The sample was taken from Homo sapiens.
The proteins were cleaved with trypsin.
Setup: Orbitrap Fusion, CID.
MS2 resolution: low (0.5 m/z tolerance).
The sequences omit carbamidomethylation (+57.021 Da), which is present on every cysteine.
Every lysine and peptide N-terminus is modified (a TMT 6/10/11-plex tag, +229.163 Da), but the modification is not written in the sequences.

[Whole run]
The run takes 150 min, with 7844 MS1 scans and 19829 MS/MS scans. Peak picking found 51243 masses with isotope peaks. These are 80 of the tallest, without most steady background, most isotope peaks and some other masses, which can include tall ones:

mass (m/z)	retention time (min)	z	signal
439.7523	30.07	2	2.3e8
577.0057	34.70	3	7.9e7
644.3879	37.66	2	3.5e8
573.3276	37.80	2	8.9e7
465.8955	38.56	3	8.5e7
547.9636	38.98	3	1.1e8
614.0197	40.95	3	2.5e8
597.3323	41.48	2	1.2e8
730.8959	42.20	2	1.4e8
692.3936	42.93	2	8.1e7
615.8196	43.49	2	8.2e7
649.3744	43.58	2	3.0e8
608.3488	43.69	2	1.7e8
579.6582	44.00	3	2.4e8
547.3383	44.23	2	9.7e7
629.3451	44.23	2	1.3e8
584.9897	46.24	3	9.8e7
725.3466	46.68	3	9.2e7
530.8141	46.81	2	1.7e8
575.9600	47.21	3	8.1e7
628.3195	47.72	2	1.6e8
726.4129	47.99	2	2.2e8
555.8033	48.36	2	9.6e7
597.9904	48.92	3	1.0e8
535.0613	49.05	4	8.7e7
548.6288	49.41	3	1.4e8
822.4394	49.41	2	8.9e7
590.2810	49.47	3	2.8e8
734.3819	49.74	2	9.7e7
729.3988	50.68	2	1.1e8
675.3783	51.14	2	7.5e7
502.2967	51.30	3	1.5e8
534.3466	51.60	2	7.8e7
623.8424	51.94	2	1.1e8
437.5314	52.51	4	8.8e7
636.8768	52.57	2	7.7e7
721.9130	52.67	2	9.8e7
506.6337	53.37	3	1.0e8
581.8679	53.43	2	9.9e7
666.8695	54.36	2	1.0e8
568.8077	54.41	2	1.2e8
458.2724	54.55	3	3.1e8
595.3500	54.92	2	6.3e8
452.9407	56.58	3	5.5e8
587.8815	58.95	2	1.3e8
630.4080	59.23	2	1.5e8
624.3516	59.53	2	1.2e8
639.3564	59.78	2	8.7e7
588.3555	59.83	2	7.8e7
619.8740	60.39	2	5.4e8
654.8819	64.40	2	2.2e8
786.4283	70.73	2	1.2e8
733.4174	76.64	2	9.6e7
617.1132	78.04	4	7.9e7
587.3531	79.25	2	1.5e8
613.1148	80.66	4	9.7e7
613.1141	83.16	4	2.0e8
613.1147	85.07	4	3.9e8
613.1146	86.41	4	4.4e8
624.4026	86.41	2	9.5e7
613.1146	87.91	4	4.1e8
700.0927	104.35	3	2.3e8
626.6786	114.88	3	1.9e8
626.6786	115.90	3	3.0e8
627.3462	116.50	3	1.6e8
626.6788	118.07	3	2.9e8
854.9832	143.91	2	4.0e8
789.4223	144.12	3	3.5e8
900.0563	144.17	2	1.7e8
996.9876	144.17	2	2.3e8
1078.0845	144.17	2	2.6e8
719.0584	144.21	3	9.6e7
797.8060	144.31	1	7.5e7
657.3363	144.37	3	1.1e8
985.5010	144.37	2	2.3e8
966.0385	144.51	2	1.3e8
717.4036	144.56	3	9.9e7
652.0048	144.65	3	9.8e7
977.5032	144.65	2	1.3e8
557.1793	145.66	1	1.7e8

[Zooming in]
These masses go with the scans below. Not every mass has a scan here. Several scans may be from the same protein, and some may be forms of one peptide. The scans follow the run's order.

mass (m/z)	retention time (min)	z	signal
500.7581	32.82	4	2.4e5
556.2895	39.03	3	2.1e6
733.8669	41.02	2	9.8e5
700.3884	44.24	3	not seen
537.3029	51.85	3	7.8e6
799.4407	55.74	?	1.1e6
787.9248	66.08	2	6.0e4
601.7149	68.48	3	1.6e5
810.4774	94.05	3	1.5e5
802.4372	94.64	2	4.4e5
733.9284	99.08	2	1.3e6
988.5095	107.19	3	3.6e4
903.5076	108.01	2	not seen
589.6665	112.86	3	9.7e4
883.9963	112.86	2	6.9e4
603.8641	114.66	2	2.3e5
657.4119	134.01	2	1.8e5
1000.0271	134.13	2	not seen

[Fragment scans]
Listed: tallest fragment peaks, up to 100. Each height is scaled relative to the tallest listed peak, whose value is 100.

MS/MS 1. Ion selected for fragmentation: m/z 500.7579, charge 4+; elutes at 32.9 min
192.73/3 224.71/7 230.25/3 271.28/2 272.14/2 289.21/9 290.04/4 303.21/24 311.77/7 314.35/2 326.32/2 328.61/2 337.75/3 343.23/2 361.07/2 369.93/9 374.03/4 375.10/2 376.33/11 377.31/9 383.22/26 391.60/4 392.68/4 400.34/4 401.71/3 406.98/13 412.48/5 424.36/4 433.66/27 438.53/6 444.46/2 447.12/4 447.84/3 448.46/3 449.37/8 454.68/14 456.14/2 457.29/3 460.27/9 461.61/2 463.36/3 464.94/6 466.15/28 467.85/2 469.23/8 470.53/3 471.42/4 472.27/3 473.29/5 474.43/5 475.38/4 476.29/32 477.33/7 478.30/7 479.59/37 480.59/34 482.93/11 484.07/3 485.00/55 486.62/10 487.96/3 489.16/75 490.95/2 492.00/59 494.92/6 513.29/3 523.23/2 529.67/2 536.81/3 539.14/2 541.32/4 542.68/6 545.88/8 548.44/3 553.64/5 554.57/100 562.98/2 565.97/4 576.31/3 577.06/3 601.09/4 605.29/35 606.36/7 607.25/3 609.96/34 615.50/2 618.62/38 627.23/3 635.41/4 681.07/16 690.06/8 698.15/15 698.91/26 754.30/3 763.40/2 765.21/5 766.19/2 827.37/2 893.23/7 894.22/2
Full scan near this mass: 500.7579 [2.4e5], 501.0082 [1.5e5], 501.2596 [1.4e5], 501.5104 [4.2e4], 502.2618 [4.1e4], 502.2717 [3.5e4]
Leading candidate: M[Oxidation]VECQLETHNHK (confidence 99%)
From: Serine/threonine-protein kinase WNK2 (WNK2, Q9Y3S1)
Peak assignments: y1+ at 376.33, y2+ at 513.29, y7++ at 554.57, y7+++ at 369.93, y9++ at 698.15, y9+++ at 466.15, b2+ at 476.29, b3+ at 605.29, b3++ at 303.21, b4++ or y4++ at 383.22, y8++ or b8++ at 618.62, b2+ 13C at 477.33, b3+ 13C at 606.36

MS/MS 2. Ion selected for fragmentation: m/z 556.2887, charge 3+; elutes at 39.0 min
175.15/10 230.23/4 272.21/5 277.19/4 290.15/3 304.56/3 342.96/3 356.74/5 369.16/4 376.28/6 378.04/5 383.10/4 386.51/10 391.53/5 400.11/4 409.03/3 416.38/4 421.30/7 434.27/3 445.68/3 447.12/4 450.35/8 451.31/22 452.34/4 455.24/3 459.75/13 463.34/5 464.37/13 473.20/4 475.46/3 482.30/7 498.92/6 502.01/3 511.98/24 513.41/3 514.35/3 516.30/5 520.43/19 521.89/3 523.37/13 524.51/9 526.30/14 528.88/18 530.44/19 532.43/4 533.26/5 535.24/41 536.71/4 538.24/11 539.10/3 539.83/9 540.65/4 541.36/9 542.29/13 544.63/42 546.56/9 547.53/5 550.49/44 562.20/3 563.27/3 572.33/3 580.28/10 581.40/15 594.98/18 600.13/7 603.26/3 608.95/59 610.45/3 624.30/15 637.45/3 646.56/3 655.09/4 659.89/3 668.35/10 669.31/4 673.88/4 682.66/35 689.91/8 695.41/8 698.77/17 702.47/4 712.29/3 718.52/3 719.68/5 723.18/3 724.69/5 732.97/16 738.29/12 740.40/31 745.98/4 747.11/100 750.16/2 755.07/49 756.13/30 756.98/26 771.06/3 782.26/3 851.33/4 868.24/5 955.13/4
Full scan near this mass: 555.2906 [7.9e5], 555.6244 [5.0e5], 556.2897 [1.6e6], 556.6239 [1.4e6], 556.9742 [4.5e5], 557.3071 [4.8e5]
Leading candidate: RLVNSQCEFER (confidence 99%)
From: Bromodomain-containing protein 7 (BRD7, Q9NPI1)
Peak assignments: y1+ at 175.15, y3+ at 451.31, y4+ at 580.28, y5+ at 740.40, y8++ at 535.24, b6++ at 464.37, b7++ at 544.63, b8++ at 608.95, b9++ at 682.66, b10++ at 747.11, y8-H2O++ at 526.30, b3-NH3+ at 581.40, precursor-H2O+++ at 550.49, y3+ 13C at 452.34

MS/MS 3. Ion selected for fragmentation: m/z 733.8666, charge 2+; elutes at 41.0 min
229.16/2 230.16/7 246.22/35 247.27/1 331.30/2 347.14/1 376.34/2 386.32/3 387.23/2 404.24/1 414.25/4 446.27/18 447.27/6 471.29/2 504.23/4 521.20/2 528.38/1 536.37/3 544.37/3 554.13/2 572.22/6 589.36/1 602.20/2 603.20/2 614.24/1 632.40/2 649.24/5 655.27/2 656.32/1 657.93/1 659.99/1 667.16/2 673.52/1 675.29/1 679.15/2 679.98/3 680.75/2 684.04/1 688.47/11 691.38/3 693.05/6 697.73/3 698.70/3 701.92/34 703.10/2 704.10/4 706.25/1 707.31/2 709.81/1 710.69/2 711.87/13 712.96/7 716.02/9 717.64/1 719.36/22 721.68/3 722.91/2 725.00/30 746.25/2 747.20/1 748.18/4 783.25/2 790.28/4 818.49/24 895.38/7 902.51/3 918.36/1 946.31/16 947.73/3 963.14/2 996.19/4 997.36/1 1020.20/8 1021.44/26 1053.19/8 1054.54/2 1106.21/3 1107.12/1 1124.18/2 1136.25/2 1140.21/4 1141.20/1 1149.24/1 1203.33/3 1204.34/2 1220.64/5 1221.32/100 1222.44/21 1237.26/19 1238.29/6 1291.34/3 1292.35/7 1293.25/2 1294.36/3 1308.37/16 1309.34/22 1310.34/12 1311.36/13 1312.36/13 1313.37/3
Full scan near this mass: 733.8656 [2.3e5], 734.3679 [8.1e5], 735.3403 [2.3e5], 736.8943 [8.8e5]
Leading candidate: PSGTFVQCDAR (confidence 99%)
From: Proteasome subunit alpha type-5 (PSMA5, P28066)
Peak assignments: y2+ at 246.22, y4+ at 521.20, y5+ at 649.24, y6+ at 748.18, y7+ at 895.38, b2+ at 414.25, b3+ at 471.29, b4+ at 572.22, b5+ at 719.36, b6+ at 818.49, b7+ at 946.31, b9+ at 1221.32, b10+ at 1292.35, y2-NH3+ at 229.16, y4-NH3+ at 504.23, b4-H2O+ at 554.13, b9-H2O+ at 1203.33, a5+ at 691.38, precursor-H2O++ at 725.00, b9+ 13C at 1222.44, b10+ 13C at 1293.25

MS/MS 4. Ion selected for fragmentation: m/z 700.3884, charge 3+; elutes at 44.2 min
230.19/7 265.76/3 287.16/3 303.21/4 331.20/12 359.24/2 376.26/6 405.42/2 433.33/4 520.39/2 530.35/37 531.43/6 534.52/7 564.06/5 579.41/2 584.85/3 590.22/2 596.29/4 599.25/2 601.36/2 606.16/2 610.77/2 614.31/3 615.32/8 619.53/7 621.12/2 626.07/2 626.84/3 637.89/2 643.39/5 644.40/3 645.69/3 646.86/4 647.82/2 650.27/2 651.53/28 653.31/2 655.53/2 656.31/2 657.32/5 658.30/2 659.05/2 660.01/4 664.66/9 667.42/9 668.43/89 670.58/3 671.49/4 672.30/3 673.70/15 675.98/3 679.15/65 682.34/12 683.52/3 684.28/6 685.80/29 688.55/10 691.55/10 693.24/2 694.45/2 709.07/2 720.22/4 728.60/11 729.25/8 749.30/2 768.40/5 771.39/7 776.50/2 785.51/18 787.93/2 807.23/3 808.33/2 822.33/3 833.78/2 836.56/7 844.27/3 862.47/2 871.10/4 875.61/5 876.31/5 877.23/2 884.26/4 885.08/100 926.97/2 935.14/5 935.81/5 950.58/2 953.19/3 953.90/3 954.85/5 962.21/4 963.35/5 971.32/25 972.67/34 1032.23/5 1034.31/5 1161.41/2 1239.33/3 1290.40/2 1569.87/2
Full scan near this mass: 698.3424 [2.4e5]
Leading candidate: TPPAGREETSSNLPGK (confidence 99%)
From: KN motif and ankyrin repeat domain-containing protein 4 (KANK4, Q5T7N3)
Peak assignments: y1+ at 376.26, y2+ at 433.33, y3+ at 530.35, y4+ at 643.39, y14++ at 836.56, y15++ at 885.08, b1+ at 331.20, b4+ at 596.29, b8++ at 534.52, b12++ at 728.60, b13+ at 1569.87, b13++ at 785.51, b15++ at 862.47, a1+ at 303.21, y3+ 13C at 531.43

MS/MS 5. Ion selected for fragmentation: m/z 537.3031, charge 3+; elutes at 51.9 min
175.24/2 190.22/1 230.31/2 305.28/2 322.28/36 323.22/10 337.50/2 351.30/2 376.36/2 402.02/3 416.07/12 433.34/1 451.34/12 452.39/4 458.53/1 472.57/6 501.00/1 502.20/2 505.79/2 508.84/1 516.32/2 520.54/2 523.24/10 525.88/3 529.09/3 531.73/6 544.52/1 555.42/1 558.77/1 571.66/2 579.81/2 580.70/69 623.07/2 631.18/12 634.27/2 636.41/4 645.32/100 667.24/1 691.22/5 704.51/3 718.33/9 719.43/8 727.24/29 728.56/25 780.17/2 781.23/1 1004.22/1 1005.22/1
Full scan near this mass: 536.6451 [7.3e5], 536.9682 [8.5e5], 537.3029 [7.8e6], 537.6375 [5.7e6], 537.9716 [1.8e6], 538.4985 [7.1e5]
Leading candidate: NKELTDEFR (confidence 99%)
From: Acyl-CoA (8-3)-desaturase (FADS1, O60427)
Peak assignments: y1+ at 175.24, y2+ at 322.28, y3+ at 451.34, y8++ at 634.27, b3++ at 416.07, b4++ at 472.57, b5++ at 523.24, b6++ at 580.70, b7++ at 645.32, b8++ at 718.33, y2-NH3+ at 305.28, y3+ 13C at 452.39

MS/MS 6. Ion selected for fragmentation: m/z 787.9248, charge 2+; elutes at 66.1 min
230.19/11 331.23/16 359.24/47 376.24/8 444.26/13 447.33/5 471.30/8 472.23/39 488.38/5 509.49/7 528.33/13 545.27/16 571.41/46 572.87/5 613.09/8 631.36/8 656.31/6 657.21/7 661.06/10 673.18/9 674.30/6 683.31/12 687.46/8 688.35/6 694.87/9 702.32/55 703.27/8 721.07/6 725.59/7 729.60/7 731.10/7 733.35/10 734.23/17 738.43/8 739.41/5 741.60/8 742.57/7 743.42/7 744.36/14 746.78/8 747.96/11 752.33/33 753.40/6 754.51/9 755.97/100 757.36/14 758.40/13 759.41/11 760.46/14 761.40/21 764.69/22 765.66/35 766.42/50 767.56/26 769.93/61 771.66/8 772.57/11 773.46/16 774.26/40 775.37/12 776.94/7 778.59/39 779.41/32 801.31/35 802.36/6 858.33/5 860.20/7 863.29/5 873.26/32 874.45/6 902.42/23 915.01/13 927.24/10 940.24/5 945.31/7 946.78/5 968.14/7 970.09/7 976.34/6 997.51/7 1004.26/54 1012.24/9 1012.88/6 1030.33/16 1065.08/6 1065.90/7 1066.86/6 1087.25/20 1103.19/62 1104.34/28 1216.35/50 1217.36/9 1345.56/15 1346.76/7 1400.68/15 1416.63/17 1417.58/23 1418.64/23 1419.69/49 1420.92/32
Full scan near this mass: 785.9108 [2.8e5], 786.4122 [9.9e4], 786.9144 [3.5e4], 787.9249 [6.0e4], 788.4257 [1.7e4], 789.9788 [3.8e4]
Leading candidate: EIVMVTQGPSER (confidence 99%)
From: Liprin-beta-2 (PPFIBP2, Q8ND30)
Peak assignments: y4+ at 488.38, y5+ at 545.27, y6+ at 673.18, y7+ at 774.26, y8+ at 873.26, y9+ at 1004.26, y10+ at 1103.19, y11+ at 1216.35, b1+ at 359.24, b2+ at 472.23, b3+ at 571.41, b4+ at 702.32, b5+ at 801.31, b6+ at 902.42, b7+ at 1030.33, b11+ at 1400.68, y6-NH3+ at 656.31, a1+ at 331.23, a2+ at 444.26, a5+ at 773.46, precursor-H2O++ at 778.59, b4+ 13C at 703.27, y7+ 13C at 775.37, b5+ 13C at 802.36, y10+ 13C at 1104.34, y11+ 13C at 1217.36

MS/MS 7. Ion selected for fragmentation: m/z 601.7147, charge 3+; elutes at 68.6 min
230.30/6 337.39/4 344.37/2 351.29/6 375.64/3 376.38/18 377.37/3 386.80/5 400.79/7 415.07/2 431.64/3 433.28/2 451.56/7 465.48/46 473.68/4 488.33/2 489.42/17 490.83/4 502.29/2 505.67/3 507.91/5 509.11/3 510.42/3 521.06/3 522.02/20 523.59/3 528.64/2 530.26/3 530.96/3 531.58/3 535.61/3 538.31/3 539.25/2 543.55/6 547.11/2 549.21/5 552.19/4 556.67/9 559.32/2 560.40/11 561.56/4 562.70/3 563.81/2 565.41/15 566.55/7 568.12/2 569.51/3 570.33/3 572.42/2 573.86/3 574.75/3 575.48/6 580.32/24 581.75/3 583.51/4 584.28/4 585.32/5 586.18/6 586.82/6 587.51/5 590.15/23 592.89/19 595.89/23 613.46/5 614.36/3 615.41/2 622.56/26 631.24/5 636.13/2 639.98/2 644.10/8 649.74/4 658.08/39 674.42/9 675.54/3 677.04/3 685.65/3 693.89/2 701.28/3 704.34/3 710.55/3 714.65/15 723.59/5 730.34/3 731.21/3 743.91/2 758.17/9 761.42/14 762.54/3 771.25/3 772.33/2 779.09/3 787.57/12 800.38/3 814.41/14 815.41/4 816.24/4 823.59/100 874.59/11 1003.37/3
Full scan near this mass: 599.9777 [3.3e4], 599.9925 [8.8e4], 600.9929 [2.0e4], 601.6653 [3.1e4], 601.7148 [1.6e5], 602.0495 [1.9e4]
Leading candidate: NKVEISNAIK (confidence 99%)
From: Nuclear autoantigen Sp-100 (SP100, P23497)
Peak assignments: y1+ at 376.38, y2+ at 489.42, y3+ at 560.40, y4+ at 674.42, y5+ at 761.42, y6+ at 874.59, b4++ at 465.48, b5++ at 522.02, b6++ at 565.41, b7++ at 622.56, b8++ at 658.08, b9++ at 714.65, precursor-H2O+++ at 595.89, y1+ 13C at 377.37, y3+ 13C at 561.56, y4+ 13C at 675.54, y5+ 13C at 762.54

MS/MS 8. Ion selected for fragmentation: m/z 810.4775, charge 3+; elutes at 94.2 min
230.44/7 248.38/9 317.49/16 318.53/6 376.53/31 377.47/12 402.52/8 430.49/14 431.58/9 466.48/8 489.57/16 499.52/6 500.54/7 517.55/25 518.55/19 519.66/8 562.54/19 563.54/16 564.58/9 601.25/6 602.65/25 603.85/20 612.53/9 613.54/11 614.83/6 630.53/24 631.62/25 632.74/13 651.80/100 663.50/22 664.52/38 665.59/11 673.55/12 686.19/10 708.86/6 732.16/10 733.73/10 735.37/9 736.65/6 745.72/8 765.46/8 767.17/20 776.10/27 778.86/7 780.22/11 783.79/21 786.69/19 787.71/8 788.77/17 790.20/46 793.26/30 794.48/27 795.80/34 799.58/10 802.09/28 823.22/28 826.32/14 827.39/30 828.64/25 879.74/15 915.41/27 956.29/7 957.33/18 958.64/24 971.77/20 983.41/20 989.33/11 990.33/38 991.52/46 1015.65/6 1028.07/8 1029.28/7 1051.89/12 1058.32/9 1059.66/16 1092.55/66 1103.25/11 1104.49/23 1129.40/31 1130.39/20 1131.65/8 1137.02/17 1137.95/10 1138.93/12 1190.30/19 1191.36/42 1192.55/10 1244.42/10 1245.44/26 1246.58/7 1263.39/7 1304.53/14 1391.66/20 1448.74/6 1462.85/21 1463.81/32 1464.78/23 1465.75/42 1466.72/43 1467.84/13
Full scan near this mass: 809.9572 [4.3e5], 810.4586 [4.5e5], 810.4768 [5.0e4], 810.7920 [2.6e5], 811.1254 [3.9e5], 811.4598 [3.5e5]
Leading candidate: none found

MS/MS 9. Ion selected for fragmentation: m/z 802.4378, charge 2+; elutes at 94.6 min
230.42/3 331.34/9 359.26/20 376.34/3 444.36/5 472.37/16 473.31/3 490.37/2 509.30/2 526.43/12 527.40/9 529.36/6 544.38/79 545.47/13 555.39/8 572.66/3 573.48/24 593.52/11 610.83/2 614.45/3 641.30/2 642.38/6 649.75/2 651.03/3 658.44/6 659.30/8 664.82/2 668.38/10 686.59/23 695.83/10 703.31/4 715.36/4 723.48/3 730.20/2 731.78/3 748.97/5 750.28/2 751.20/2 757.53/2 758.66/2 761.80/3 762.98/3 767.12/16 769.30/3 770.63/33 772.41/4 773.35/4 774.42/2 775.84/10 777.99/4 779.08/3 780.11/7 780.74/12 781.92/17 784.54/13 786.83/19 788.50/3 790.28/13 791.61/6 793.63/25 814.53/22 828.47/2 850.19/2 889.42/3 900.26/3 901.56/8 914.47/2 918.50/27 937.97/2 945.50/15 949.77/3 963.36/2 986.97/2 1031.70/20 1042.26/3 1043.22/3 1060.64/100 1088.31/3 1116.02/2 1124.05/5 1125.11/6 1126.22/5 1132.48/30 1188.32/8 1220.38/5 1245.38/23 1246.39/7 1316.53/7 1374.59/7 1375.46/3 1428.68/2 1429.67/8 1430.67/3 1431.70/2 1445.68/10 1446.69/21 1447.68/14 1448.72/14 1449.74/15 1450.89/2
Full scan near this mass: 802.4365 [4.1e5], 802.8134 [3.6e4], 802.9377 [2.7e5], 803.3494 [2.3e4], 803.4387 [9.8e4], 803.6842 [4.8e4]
Leading candidate: ELTIQMDQQLR (confidence 99%)
From: Contactin-associated protein-like 5 (CNTNAP5, Q8WYK1)
Peak assignments: y4+ at 544.38, y5+ at 659.30, y6+ at 790.28, y7+ at 918.50, y8+ at 1031.70, y9+ at 1132.48, b1+ at 359.26, b2+ at 472.37, b3+ at 573.48, b4+ at 686.59, b5+ at 814.53, b6+ at 945.50, b7+ at 1060.64, b10+ at 1429.67, y4-H2O+ at 526.43, y5-H2O+ at 641.30, y5-NH3+ at 642.38, y6-H2O+ at 772.41, y7-NH3+ at 901.56, b3-H2O+ at 555.39, b4-H2O+ at 668.38, a1+ at 331.34, a2+ at 444.36, a4+ at 658.44, precursor-H2O++ at 793.63, b2+ 13C at 473.31, b10+ 13C at 1430.67

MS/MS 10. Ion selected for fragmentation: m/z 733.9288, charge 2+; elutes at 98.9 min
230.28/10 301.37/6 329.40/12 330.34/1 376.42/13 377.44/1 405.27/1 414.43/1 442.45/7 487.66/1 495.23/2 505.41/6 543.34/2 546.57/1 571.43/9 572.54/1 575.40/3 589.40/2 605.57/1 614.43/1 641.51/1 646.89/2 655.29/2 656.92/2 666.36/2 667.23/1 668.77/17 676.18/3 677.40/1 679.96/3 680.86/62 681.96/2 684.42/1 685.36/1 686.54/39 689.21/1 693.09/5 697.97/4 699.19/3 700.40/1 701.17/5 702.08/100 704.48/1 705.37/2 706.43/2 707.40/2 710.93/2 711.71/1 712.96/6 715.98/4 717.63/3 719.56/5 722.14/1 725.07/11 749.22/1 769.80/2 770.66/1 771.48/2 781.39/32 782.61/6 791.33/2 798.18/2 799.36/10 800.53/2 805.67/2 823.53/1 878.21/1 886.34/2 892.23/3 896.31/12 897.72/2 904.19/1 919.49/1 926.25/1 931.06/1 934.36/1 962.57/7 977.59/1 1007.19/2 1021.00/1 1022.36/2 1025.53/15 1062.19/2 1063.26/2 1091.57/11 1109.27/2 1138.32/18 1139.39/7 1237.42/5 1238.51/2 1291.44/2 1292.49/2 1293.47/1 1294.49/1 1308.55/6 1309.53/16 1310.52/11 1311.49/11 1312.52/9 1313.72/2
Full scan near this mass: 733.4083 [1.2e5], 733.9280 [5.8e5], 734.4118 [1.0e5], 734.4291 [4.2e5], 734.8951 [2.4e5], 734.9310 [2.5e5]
Leading candidate: VIEDIYEK (confidence 99%)
From: RNA helicase aquarius (AQR, O60306)
Peak assignments: y1+ at 376.42, y2+ at 505.41, y4+ at 781.39, y5+ at 896.31, y6+ at 1025.53, b1+ at 329.40, b2+ at 442.45, b3+ at 571.43, b4+ at 686.54, b5+ at 799.36, b6+ at 962.57, b7+ at 1091.57, a1+ at 301.37, a3+ at 543.34, precursor-H2O++ at 725.07, y1+ 13C at 377.44, b3+ 13C at 572.54, b5+ 13C at 800.53

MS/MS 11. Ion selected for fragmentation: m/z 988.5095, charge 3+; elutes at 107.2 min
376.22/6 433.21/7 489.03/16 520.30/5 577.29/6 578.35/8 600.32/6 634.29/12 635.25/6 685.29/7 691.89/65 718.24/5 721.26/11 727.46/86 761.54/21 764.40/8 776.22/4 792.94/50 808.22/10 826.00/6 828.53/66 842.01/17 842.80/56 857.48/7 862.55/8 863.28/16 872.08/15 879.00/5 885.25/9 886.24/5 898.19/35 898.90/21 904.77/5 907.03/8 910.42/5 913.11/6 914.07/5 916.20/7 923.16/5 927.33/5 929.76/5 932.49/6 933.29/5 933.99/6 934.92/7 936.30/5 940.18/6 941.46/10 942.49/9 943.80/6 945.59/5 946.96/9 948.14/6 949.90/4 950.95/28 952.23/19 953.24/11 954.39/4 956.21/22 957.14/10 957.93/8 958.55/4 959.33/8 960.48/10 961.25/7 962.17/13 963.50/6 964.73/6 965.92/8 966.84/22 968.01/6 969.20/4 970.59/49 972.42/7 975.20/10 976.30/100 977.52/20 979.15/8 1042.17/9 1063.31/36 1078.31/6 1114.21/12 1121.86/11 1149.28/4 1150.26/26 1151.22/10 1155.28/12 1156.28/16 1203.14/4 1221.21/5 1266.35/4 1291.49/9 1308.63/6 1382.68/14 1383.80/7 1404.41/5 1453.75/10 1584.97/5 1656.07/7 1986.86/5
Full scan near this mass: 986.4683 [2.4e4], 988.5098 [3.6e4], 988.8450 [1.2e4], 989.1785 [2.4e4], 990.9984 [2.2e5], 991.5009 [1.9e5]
Leading candidate: QEIQEGQINIAMASASSPASSGGSGK (confidence 99%)
From: BRCA1-associated protein (BRAP, Q7Z569)
Peak assignments: y1+ at 376.22, y2+ at 433.21, y3+ at 520.30, y4+ at 577.29, y5+ at 634.29, y6+ at 721.26, y7+ at 808.22, y9+ at 976.30, y10+ at 1063.31, y11+ at 1150.26, y13+ at 1308.63, y18++ at 904.77, b3+ at 600.32, b7+ at 1042.17, b8+ at 1155.28, b10+ at 1382.68, b10++ at 691.89, b11+ at 1453.75, b11++ at 727.46, b12++ at 792.94, b13++ at 828.53, b14++ at 872.08, b16++ at 950.95, b19++ at 1078.31, b20++ at 1121.86, y9-NH3+ at 959.33, y13-NH3+ at 1291.49, b15-H2O++ at 898.19, y5+ 13C at 635.25, y11+ 13C at 1151.22, b10+ 13C at 1383.80

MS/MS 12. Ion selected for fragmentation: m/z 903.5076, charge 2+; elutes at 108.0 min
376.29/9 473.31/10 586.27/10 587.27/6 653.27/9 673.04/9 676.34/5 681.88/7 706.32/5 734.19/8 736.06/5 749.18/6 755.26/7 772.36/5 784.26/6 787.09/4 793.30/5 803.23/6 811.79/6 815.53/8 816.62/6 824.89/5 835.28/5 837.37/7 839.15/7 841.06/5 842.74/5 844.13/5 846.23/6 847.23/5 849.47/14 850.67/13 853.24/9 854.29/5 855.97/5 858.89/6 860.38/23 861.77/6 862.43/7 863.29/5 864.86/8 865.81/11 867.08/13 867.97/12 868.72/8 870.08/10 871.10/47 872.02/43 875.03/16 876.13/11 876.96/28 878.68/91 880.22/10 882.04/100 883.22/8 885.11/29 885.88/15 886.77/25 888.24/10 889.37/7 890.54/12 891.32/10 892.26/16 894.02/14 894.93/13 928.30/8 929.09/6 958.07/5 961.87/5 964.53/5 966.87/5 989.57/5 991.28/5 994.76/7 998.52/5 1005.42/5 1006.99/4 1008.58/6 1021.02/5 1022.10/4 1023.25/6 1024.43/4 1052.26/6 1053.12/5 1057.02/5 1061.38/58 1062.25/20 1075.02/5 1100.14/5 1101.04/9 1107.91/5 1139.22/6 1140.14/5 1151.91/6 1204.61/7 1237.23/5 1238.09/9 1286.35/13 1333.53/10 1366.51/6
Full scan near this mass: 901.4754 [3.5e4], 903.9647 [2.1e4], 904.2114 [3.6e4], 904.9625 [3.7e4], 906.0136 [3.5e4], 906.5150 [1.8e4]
Leading candidate: TEIQNIEFEPK (confidence 90%)
From: E3 ubiquitin-protein ligase SHPRH (SHPRH, Q149N8)
Peak assignments: y1+ at 376.29, y2+ at 473.31, y5+ at 878.68, b5+ at 815.53, b8+ at 1204.61, b9+ at 1333.53, y5-H2O+ at 860.38

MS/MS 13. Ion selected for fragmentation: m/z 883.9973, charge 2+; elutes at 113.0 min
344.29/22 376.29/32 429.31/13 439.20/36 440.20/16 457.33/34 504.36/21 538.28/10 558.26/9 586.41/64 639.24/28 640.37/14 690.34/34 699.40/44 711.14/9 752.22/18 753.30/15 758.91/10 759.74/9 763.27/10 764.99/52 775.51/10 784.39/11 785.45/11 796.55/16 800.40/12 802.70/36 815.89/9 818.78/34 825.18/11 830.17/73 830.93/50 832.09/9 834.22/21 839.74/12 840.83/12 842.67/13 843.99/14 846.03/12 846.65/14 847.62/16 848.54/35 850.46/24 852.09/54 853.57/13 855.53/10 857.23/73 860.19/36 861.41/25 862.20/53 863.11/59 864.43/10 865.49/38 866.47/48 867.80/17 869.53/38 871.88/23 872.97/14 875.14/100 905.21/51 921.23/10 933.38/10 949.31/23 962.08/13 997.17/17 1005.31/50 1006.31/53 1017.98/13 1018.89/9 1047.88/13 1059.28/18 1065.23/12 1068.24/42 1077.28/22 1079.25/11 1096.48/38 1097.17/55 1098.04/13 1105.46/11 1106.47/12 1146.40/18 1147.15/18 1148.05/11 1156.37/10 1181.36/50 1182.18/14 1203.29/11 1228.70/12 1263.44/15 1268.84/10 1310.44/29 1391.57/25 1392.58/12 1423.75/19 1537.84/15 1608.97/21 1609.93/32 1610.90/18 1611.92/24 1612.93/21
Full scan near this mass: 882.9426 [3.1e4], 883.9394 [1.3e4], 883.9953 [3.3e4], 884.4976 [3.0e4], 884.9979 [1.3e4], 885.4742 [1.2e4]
Leading candidate: NLELYSQWQK (confidence 99%)
From: DmX-like protein 1 (DMXL1, Q9Y485)
Peak assignments: y1+ at 376.29, y3+ at 690.34, y5+ at 905.21, y6+ at 1068.24, y7+ at 1181.36, y8+ at 1310.44, b4+ at 699.40, b5+ at 862.20, b6+ at 949.31, b7+ at 1077.28, b8+ at 1263.44, b9+ at 1391.57, b7-H2O+ at 1059.28, precursor-H2O++ at 875.14, y7+ 13C at 1182.18, b9+ 13C at 1392.58

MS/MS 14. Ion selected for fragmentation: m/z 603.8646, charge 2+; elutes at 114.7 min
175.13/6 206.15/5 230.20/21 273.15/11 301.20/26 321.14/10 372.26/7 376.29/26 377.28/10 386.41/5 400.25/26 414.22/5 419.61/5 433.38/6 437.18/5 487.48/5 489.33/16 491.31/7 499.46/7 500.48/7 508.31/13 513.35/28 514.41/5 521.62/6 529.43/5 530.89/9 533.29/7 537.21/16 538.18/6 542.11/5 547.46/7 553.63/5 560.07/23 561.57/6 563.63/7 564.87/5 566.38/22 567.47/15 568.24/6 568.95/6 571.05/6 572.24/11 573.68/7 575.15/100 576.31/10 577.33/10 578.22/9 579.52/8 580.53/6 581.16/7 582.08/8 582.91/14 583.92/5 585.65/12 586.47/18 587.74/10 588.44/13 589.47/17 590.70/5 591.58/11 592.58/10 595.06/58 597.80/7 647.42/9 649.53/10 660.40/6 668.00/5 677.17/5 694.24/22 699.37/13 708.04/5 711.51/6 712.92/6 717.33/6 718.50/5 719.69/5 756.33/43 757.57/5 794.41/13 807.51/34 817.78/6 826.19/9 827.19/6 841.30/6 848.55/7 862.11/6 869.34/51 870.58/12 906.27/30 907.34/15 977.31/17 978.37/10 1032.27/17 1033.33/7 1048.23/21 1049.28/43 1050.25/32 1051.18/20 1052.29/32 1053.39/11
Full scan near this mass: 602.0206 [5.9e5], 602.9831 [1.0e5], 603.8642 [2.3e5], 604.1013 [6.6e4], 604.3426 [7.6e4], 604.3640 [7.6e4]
Leading candidate: AVIWGLYR (confidence 99%)
From: DmX-like protein 1 (DMXL1, Q9Y485)
Peak assignments: y1+ at 175.13, y4+ at 508.31, y5+ at 694.24, y6+ at 807.51, y7+ at 906.27, b1+ at 301.20, b2+ at 400.25, b3+ at 513.35, b4+ at 699.37, b5+ at 756.33, b6+ at 869.34, y5-NH3+ at 677.17, a1+ at 273.15, a2+ at 372.26, precursor-H2O++ at 595.06, b3+ 13C at 514.41, y7+ 13C at 907.34

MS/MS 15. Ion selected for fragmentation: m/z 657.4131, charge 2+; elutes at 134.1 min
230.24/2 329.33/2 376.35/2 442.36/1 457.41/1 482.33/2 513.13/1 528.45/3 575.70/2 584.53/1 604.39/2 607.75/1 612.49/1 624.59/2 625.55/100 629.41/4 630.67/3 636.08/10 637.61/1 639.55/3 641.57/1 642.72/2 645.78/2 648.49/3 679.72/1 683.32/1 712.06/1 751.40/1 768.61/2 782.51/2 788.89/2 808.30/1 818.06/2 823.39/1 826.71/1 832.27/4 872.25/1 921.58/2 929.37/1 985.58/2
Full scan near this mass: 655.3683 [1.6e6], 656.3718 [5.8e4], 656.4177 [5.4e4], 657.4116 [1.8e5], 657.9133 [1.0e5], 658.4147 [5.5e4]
Leading candidate: VLGLAVM[Oxidation]PLR (confidence 90%)
From: Protein unc-13 homolog B (UNC13B, O14795)
Peak assignments: y9+ at 985.58, b3-NH3+ at 482.33, precursor-H2O++ at 648.49

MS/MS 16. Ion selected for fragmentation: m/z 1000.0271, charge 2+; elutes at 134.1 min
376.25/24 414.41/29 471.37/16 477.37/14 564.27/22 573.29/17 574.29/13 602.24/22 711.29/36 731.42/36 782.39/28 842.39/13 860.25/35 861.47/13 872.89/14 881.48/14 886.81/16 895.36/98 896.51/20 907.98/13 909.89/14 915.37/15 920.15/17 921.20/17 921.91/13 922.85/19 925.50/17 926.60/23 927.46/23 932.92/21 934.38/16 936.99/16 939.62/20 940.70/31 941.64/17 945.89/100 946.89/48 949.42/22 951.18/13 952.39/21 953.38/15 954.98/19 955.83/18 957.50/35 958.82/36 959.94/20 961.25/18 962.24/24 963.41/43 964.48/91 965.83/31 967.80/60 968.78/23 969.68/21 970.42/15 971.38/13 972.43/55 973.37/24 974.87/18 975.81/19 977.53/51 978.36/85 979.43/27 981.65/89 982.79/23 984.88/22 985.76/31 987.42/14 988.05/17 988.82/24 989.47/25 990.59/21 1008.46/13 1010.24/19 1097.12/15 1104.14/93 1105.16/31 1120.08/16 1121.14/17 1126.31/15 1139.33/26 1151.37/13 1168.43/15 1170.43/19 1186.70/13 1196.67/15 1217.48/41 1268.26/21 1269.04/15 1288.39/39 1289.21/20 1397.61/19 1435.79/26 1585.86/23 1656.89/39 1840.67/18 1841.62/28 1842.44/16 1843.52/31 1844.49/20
Leading candidate: LAGMEEEDLAFSTK (confidence 99%)
From: General transcription and DNA repair factor IIH helicase/translocase subunit XPB (ERCC3, P19447)
Peak assignments: y1+ at 376.25, y2+ at 477.37, y3+ at 564.27, y4+ at 711.29, y5+ at 782.39, y6+ at 895.36, y8+ at 1139.33, y10+ at 1397.61, y12+ at 1585.86, y13+ at 1656.89, b2+ at 414.41, b3+ at 471.37, b4+ at 602.24, b5+ at 731.42, b6+ at 860.25, b7+ at 989.47, b8+ at 1104.14, b9+ at 1217.48, b10+ at 1288.39, b6-H2O+ at 842.39, y6+ 13C at 896.51, b8+ 13C at 1105.16, b10+ 13C at 1289.21

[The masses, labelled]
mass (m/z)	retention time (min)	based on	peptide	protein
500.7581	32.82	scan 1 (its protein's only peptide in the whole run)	M[Oxidation]VECQLETHNHK	WNK2 (rests on one peptide)
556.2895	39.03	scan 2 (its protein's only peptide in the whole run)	RLVNSQCEFER	BRD7 (rests on one peptide)
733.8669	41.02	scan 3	PSGTFVQCDAR	PSMA5
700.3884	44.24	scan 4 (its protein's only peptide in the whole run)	TPPAGREETSSNLPGK	KANK4 (rests on one peptide)
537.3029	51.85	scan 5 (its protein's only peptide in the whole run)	NKELTDEFR	FADS1 (rests on one peptide)
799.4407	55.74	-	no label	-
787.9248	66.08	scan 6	EIVMVTQGPSER	PPFIBP2
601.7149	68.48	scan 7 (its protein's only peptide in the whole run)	NKVEISNAIK	SP100 (rests on one peptide)
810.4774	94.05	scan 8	no label	-
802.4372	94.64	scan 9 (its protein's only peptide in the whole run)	ELTIQMDQQLR	CNTNAP5 (rests on one peptide)
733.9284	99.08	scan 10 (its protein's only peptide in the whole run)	VIEDIYEK	AQR (rests on one peptide)
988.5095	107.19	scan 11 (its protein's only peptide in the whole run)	QEIQEGQINIAMASASSPASSGGSGK	BRAP (rests on one peptide)
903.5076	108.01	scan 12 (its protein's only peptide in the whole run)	TEIQNIEFEPK	SHPRH (rests on one peptide)
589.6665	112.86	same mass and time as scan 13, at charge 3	NLELYSQWQK	DMXL1
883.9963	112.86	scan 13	NLELYSQWQK	DMXL1
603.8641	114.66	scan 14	AVIWGLYR	DMXL1
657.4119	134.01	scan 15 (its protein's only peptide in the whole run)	VLGLAVM[Oxidation]PLR	UNC13B (rests on one peptide)
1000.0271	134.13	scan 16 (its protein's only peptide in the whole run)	LAGMEEEDLAFSTK	ERCC3 (rests on one peptide)

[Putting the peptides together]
- Scans 13 and 14: 2 peptides of DmX-like protein 1 (DMXL1, Q9Y485). These scans cover residues 94-103 and 1650-1657 of its 3027 residues.